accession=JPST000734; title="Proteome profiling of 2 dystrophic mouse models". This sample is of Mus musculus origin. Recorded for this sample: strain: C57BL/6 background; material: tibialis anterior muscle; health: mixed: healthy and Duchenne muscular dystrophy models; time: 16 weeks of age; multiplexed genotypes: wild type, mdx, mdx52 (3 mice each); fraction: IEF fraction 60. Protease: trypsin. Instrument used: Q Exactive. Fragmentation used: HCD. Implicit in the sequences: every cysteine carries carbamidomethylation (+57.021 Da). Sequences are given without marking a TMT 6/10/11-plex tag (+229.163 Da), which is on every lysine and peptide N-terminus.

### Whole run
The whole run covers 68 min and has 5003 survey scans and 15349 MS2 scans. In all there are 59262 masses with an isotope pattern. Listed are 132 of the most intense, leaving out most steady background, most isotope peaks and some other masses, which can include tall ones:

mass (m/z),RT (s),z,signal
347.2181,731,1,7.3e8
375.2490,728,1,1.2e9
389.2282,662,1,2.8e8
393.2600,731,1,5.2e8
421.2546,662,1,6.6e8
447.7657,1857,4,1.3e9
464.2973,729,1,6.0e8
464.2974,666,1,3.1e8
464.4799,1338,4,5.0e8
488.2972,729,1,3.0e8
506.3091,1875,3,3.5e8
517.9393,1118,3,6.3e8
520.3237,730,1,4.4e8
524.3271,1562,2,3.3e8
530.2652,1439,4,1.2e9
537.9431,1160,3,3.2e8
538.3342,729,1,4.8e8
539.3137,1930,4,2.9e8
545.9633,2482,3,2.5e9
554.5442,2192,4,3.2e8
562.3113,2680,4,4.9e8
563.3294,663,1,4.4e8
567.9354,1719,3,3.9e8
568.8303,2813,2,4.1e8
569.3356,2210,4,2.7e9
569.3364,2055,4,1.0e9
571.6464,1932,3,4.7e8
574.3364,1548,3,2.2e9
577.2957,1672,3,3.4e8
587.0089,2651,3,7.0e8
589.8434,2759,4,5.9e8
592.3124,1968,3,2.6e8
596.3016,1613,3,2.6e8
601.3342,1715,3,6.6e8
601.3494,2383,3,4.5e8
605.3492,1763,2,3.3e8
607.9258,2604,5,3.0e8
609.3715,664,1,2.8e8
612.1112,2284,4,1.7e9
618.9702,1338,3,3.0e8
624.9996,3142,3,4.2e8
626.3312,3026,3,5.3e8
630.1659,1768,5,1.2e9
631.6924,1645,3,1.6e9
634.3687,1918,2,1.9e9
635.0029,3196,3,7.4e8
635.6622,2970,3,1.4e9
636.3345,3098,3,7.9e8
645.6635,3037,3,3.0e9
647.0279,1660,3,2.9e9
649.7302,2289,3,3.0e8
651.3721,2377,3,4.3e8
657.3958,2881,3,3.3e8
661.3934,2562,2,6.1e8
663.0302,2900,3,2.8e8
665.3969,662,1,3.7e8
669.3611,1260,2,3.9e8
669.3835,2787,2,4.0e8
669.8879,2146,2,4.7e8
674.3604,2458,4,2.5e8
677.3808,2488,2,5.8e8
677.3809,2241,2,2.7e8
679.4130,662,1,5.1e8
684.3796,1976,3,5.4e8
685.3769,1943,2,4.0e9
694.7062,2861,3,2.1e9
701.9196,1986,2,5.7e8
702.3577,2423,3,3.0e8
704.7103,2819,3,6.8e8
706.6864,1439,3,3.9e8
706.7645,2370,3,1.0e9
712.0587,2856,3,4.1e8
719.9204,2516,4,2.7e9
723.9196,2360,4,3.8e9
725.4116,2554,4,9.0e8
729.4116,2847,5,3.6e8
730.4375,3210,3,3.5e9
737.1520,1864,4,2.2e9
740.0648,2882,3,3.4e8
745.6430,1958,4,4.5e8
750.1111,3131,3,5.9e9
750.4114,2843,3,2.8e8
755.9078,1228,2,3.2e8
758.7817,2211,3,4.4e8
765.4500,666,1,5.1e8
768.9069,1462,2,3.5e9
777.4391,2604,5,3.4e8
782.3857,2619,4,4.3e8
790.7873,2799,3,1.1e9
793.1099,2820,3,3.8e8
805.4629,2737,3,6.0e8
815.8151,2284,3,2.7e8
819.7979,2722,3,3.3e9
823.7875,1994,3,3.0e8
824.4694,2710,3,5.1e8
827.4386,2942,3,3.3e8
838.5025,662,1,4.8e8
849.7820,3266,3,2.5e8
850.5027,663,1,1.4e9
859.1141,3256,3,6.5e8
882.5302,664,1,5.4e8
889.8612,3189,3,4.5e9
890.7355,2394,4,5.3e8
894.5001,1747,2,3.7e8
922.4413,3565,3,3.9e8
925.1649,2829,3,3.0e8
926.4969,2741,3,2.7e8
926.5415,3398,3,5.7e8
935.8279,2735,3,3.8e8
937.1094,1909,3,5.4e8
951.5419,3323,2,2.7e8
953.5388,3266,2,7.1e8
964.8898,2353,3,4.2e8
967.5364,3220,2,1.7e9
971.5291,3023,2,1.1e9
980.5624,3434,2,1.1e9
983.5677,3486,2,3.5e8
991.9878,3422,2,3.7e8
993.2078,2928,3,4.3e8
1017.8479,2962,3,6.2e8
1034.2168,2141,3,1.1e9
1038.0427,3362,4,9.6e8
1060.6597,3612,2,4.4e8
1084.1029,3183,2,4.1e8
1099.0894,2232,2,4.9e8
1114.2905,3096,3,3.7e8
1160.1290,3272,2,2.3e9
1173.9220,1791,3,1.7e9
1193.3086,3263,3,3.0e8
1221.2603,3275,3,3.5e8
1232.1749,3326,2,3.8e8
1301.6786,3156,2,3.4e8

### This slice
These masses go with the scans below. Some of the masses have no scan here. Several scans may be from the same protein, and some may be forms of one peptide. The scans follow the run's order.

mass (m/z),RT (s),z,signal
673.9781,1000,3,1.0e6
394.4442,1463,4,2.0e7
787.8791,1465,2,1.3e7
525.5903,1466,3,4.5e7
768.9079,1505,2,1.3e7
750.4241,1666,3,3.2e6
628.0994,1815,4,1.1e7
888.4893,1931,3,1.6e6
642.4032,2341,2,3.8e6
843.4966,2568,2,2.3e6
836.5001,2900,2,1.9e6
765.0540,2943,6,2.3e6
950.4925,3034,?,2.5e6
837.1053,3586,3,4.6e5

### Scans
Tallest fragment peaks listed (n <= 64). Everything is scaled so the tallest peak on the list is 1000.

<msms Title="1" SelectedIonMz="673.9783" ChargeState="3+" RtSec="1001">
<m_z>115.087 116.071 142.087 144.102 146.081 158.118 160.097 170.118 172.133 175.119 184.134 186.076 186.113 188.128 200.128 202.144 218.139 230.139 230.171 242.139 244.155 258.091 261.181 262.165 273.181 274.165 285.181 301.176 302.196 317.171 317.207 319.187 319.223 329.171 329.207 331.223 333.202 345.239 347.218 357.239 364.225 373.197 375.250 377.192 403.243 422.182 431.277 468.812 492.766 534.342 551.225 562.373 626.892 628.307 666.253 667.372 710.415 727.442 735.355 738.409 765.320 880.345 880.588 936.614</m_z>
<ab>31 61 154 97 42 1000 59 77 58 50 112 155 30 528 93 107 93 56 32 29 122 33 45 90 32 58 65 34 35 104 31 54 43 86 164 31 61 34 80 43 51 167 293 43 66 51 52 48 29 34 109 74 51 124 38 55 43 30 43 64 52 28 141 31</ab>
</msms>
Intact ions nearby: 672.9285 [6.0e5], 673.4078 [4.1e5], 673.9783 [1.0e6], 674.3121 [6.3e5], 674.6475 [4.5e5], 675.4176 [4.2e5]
Possible identities:
* SRGPGAPCQDVDECSR: 0.90
Source protein: Latent-transforming growth factor beta-binding protein 4 (Ltbp4, Q8K4G1)
Identified fragments: y1 at 175.119, y3 at 422.182, y4 at 551.225, y5 at 666.253, y6 at 765.320, y7 at 880.345, b10^2 at 628.307, b12^2 at 735.355, b5-17 at 667.372, b6-17 at 738.409, tag ion at 230.171

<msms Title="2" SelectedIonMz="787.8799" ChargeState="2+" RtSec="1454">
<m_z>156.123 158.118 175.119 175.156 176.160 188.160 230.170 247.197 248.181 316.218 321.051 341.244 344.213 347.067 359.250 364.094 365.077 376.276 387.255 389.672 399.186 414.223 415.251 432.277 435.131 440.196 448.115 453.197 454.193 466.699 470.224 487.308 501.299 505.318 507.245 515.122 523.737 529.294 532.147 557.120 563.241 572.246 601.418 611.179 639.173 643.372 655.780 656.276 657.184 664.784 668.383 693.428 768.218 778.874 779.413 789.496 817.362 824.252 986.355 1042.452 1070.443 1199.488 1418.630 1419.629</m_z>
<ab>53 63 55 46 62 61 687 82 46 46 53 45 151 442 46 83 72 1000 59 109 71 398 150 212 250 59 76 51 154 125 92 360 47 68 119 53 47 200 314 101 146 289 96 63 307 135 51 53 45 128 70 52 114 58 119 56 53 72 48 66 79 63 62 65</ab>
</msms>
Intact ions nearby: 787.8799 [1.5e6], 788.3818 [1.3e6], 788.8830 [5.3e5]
Possible identities:
* NANPNEYEK with a calcium ion in place of two protons (+37.947 Da); the site is not settled: 0.90
Source protein: Myosin-binding protein C, slow-type (Mybpc1, Q6P6L5)
Identified fragments: y1 at 376.276, y2 at 505.318, y3 at 668.383, y6^2 at 523.737, b1 at 344.213, b2 at 415.251, b3 at 529.294, b7 at 1070.443, b8 at 1199.488, y1-17 at 359.250, y2-18 at 487.308, y4-18 at 817.362, y5-17^2 at 466.699, y7-17^2 at 572.246, a1 at 316.218, a2 at 387.255, a3 at 501.299, a7 at 1042.452, p-18^2 at 778.874, tag ion at 230.170

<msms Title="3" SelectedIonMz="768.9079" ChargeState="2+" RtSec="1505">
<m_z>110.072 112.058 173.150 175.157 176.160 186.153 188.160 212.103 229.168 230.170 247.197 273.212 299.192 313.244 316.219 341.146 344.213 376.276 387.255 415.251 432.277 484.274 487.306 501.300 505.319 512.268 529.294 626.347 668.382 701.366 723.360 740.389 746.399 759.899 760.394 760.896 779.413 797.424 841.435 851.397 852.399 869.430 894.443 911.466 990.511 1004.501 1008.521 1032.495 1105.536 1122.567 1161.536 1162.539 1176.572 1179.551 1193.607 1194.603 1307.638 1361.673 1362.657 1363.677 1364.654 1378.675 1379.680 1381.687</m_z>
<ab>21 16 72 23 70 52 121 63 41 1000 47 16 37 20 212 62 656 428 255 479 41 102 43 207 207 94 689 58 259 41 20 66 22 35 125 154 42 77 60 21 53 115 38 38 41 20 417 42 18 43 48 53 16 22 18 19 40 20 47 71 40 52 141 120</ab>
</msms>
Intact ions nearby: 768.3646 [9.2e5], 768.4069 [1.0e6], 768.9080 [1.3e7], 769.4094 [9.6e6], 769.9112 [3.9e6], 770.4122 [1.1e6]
Compared with scan 2, the neutral mass is about 37.94 Da lighter. The peaks in common include scan 2's b1, b2, b3, y1, y2 and y3. Moved by the same mass: that scan's b7 to 1032.495, b8 to 1161.536.
Possible identities:
* NANPNEYEK: 0.99
Source protein: Myosin-binding protein C, slow-type (Mybpc1, Q6P6L5)
Identified fragments: y1 at 376.276, y2 at 505.319, y3 at 668.382, y4 at 797.424, y5 at 911.466, y6 at 1008.521, y7 at 1122.567, y8 at 1193.607, b1 at 344.213, b2 at 415.251, b3 at 529.294, b4 at 626.347, b5 at 740.389, b6 at 869.430, b7 at 1032.495, b8 at 1161.536, y2-18 at 487.306, y4-18 at 779.413, y5-17 at 894.443, y6-18 at 990.511, y7-17 at 1105.536, y8-17 at 1176.572, b3-17 at 512.268, b5-17 at 723.360, b6-17 at 852.399, a1 at 316.219, a2 at 387.255, a3 at 501.300, a6 at 841.435, a7 at 1004.501, p-18^2 at 759.899, p-17^2 at 760.394, int(NP) at 212.103, int(PNE) at 341.146, tag ion at 230.170, p-17^2+i at 760.896, b8+i at 1162.539, y8+i at 1194.603

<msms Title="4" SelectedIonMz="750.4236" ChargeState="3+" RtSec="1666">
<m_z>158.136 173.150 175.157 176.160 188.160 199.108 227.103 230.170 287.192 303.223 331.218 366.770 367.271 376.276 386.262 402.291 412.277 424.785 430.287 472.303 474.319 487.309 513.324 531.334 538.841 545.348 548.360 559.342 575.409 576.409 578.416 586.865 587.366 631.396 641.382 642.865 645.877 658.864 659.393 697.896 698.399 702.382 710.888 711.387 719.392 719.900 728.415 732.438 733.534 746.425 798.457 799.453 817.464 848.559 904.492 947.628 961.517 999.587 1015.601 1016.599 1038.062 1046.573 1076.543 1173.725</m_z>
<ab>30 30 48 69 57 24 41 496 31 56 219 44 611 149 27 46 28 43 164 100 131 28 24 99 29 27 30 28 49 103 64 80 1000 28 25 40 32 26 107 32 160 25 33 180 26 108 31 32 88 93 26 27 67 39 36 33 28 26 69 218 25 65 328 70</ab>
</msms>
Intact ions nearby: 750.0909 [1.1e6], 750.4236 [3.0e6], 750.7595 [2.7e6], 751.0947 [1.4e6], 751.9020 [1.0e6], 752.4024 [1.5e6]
Possible identities:
* TVTQSASGDPEVDKK: 0.99
Source protein: Eukaryotic translation initiation factor 2A (Eif2a, Q8BJW6)
Identified fragments: y1 at 376.276, y2 at 733.534, y2^2 at 367.271, y3 at 848.559, y3^2 at 424.785, y4 at 947.628, y4^2 at 474.319, y5^2 at 538.841, y6 at 1173.725, y6^2 at 587.366, b1 at 331.218, b2 at 430.287, b3 at 531.334, b4 at 659.393, b5 at 746.425, b6 at 817.464, b7 at 904.492, b8 at 961.517, b9 at 1076.543, b2-18 at 412.277, b3-18 at 513.324, b4-18 at 641.382, b5-18 at 728.415, b6-18 at 799.453, a1 at 303.223, a2 at 402.291, a4 at 631.396, int(PE-28) at 199.108, int(PE) at 227.103, int(PEVDK) at 798.457, tag ion at 230.170

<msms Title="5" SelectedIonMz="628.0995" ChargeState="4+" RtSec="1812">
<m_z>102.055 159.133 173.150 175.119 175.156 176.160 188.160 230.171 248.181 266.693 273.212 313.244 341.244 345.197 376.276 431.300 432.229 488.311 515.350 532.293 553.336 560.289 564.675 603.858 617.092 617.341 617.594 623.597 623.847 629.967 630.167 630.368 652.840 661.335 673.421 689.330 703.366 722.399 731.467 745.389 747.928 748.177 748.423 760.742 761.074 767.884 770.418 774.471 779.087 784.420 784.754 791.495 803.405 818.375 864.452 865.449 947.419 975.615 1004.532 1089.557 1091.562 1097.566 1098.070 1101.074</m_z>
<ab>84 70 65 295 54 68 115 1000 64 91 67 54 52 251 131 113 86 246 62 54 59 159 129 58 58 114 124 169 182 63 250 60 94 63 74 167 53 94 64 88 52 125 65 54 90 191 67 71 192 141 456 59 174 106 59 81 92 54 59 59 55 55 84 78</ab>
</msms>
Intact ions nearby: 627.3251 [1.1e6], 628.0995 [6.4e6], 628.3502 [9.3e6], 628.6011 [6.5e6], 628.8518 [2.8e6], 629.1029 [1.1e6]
Possible identities:
* DSQEEEKTEALTSAKR: 0.99
Source protein: Gelsolin (Gsn, P13020)
Identified fragments: y1 at 175.119, y2^2 at 266.693, y5 at 791.495, y7 at 975.615, y7^2 at 488.311, y11^3 at 564.675, y15^3 at 722.399, b1 at 345.197, b2 at 432.229, b3 at 560.289, b4 at 689.330, b5 at 818.375, b6 at 947.419, b7^2 at 652.840, b8^2 at 703.366, b9^2 at 767.884, b10^2 at 803.405, b15^3 at 779.087, y2-17 at 515.350, y4-17 at 673.421, y5-17 at 774.471, a3 at 532.293, a4 at 661.335, p-18^4 at 623.597, p-17^4 at 623.847, int(EEEK) at 745.389, immonium E at 102.055, tag ion at 230.171

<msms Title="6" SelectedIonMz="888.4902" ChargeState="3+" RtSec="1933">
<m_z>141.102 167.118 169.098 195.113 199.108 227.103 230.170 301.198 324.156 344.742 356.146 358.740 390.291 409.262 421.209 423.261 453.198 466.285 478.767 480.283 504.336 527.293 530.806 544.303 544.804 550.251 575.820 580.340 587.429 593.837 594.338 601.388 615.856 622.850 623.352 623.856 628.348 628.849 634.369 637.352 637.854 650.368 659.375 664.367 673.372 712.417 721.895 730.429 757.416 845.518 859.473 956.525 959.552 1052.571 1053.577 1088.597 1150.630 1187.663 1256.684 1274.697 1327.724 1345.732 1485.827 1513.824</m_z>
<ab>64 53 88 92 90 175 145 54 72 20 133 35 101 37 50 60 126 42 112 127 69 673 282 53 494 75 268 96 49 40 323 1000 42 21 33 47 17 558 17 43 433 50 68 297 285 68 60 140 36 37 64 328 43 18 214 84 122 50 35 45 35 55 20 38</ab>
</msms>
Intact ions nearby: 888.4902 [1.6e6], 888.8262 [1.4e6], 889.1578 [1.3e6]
Possible identities: unidentified

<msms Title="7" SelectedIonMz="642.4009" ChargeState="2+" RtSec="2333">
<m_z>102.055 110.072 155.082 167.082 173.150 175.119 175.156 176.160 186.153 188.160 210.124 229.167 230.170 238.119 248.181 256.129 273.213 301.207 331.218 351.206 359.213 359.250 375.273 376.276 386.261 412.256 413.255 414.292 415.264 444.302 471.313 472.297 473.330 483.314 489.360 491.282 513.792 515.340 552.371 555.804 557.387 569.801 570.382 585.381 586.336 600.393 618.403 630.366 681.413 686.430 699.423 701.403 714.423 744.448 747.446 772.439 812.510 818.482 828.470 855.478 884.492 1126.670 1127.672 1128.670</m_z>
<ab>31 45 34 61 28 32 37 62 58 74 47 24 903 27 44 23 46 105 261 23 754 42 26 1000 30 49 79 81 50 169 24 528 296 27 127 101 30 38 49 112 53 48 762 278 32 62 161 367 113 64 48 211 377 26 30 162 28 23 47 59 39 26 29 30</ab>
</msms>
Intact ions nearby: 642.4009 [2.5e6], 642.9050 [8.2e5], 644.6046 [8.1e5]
Possible identities:
* EIIEPPK: 0.98
Source protein: Myosin-binding protein C, slow-type (Mybpc1, Q6P6L5)
Identified fragments: y1 at 376.276, y2 at 473.330, y3 at 570.382, y4 at 699.423, y5 at 812.510, b1 at 359.213, b2 at 472.297, b3 at 585.381, b4 at 714.423, y1-17 at 359.250, y3-18 at 552.371, y4-18 at 681.413, a1 at 331.218, a2 at 444.302, a3 at 557.387, a4 at 686.430, immonium E at 102.055, tag ion at 230.170

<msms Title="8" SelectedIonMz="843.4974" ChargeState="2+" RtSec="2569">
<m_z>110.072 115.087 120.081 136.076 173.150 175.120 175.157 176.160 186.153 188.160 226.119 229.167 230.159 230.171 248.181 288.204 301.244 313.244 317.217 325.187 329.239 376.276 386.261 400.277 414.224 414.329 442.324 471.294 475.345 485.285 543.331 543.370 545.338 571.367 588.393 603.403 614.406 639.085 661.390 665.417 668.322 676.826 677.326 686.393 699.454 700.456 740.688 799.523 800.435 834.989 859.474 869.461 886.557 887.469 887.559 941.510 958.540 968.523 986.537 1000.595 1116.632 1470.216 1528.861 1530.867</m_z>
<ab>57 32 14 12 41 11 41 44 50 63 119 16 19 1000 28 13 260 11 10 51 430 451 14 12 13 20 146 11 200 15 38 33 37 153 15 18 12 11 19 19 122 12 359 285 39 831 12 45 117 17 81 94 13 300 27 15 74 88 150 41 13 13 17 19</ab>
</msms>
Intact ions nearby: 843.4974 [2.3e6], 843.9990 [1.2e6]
Possible identities:
* VLEDNSVPQVK: 0.99
Source protein: Pyruvate dehydrogenase E1 component subunit beta, mitochondrial (Pdhb, Q9D051)
Identified fragments: y1 at 376.276, y2 at 475.345, y3 at 603.403, y4 at 700.456, y5 at 799.523, y6 at 886.557, y7 at 1000.595, b1 at 329.239, b2 at 442.324, b3 at 571.367, b4 at 686.393, b5 at 800.435, b6 at 887.469, b7 at 986.537, b6-18 at 869.461, b7-18 at 968.523, a1 at 301.244, a2 at 414.329, a3 at 543.370, a6 at 859.474, a7 at 958.540, p-17^2 at 834.989, int(PQ) at 226.119, int(VPQ) at 325.187, tag ion at 230.171

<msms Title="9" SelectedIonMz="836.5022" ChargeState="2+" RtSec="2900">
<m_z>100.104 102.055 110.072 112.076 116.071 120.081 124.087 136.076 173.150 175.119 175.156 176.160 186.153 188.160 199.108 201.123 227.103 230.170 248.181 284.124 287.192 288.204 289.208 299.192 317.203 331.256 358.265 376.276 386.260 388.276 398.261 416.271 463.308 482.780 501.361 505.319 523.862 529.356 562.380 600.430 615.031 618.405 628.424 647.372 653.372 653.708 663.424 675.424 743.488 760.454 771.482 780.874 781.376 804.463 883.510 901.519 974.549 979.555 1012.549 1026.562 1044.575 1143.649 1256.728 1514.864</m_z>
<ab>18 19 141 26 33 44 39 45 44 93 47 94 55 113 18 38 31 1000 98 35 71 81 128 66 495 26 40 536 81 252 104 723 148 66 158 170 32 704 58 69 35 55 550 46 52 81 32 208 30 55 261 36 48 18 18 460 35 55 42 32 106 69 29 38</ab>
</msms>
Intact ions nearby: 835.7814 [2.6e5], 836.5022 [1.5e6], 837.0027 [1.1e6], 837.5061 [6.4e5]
Possible identities:
* SVIVE[Methyl]PEGIEK: 0.90
Source protein: Pregnancy zone protein (Pzp, Q61838)
Identified fragments: y1 at 376.276, y2 at 505.319, y3 at 618.405, y4 at 675.424, y5 at 804.463, y6 at 901.519, y7 at 1044.575, y8 at 1143.649, y9 at 1256.728, b1 at 317.203, b2 at 416.271, b3 at 529.356, b4 at 628.424, b5 at 771.482, y1-18 at 358.265, y6-18 at 883.510, y7-18 at 1026.562, b2-18 at 398.261, a1 at 289.208, a2 at 388.276, a3 at 501.361, a4 at 600.430, a5 at 743.488, int(PE-28) at 199.108, int(PE) at 227.103, int(PEG) at 284.124, immonium E at 102.055, tag ion at 230.170

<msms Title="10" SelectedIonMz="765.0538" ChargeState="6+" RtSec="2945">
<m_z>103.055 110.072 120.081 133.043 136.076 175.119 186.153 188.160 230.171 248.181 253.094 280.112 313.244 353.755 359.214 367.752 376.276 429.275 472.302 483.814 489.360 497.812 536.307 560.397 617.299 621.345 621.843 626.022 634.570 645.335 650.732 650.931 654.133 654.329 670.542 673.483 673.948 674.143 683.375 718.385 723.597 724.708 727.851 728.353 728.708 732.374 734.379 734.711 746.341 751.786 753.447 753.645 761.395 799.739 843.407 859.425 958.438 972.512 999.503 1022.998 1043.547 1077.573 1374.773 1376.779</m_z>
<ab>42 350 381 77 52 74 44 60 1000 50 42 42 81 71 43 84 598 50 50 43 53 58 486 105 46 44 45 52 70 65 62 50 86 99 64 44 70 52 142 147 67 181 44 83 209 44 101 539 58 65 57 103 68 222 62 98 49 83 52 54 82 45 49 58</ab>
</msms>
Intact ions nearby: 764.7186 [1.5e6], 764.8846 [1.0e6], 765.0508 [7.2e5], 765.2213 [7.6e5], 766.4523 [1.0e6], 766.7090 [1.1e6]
Possible identities:
* FKPYCSFEKYDEDHSGDDKVFLDCFCK via the M+3 peak: 0.90
Source protein: E3 ubiquitin-protein ligase UBR4 (Ubr4, A2AN08)
Identified fragments: y1 at 376.276, y2 at 536.307, y3 at 683.375, y4 at 843.407, y5 at 958.438, b2^2 at 367.752, b4^2 at 497.812, b6^2 at 621.345, b11^3 at 718.385, b12^3 at 761.395, b13^3 at 799.739, immonium H at 110.072, immonium F at 120.081, immonium C(cam) at 133.043, immonium Y at 136.076, tag ion at 230.171, b6^2+i at 621.843

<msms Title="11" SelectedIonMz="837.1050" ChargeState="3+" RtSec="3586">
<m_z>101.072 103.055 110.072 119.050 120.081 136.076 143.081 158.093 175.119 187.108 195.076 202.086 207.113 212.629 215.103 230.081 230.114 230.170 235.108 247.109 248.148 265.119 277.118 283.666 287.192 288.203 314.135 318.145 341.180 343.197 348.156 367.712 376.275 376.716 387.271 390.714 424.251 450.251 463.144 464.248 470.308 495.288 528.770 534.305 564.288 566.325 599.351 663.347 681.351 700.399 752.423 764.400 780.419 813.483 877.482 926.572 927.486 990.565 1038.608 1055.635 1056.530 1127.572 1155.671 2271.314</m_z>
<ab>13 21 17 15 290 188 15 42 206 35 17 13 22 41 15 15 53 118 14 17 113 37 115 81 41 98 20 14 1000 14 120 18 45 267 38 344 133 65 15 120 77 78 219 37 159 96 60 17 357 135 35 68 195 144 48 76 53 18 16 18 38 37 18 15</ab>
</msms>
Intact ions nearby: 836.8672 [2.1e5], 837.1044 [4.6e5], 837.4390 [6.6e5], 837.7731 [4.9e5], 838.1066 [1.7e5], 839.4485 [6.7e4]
Possible identities:
* GHAADVFEAYTQLLTEM[Oxidation]VLR: 0.99
Source protein: E3 ubiquitin-protein ligase UBR4 (Ubr4, A2AN08)
Identified fragments: y1 at 175.119, y2 at 288.203, y3 at 387.271, y4 at 534.305, y5 at 663.347, y6 at 764.400, y7 at 877.482, y8 at 990.565, b1 at 287.192, b2 at 424.251, b2^2 at 212.629, b3 at 495.288, b3^2 at 248.148, b4 at 566.325, b4^2 at 283.666, b5 at 681.351, b5^2 at 341.180, b6 at 780.419, b6^2 at 390.714, b7 at 927.486, b7^2 at 464.248, b8 at 1056.530, b8^2 at 528.770, b9 at 1127.572, b9^2 at 564.288, y1-17 at 158.093, y4-64 at 470.308, y5-64 at 599.351, y6-64 at 700.399, y7-64 at 813.483, y8-64 at 926.572, y10-64 at 1155.671, a6 at 752.423, int(AA) at 143.081, int(DV-28) at 187.108, int(AY-28) at 207.113, int(DV) at 215.103, int(TQ) at 230.114, int(AY) at 235.108, int(YT-18) at 247.109, int(YT) at 265.119, int(FE) at 277.118, int(TQL) at 343.197, int(FEA) at 348.156, immonium Q at 101.072, immonium H at 110.072, immonium F at 120.081, immonium Y at 136.076, tag ion at 230.170

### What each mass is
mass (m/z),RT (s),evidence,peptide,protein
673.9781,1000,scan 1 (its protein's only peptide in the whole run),SRGPGAPCQDVDECSR,Ltbp4 (rests on one peptide)
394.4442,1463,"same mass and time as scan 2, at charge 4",NANPNEYEK + a calcium ion in place of two protons (+37.947 Da) (site open),Mybpc1
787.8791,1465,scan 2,NANPNEYEK with a calcium ion in place of two protons (+37.947 Da) (unlocalised),Mybpc1
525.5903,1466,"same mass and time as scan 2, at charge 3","NANPNEYEK, carrying a calcium ion in place of two protons (+37.947 Da) at an undetermined site",Mybpc1
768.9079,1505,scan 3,NANPNEYEK,Mybpc1
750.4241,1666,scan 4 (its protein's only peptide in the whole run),TVTQSASGDPEVDKK,Eif2a (rests on one peptide)
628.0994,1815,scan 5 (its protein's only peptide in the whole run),DSQEEEKTEALTSAKR,Gsn (rests on one peptide)
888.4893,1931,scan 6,not assigned,-
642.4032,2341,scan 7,EIIEPPK,Mybpc1
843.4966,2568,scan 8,VLEDNSVPQVK,Pdhb
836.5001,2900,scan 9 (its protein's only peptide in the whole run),SVIVE[Methyl]PEGIEK,Pzp (rests on one peptide)
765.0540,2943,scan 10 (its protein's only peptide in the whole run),FKPYCSFEKYDEDHSGDDKVFLDCFCK via the M+3 peak,Ubr4 (rests on one peptide)
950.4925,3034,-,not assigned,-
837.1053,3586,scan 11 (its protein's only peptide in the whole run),GHAADVFEAYTQLLTEM[Oxidation]VLR,Ubr4 (rests on one peptide)

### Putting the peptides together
- Scans 2, 3 and 7: 2 peptides of Myosin-binding protein C, slow-type (Mybpc1, Q6P6L5). These scans cover residues 217-225 and 815-821 of its 1124 residues.
- Scans 10 and 11: 2 peptides of E3 ubiquitin-protein ligase UBR4 (Ubr4, A2AN08). These scans cover residues 3144-3163 and 4635-4661 of its 5180 residues.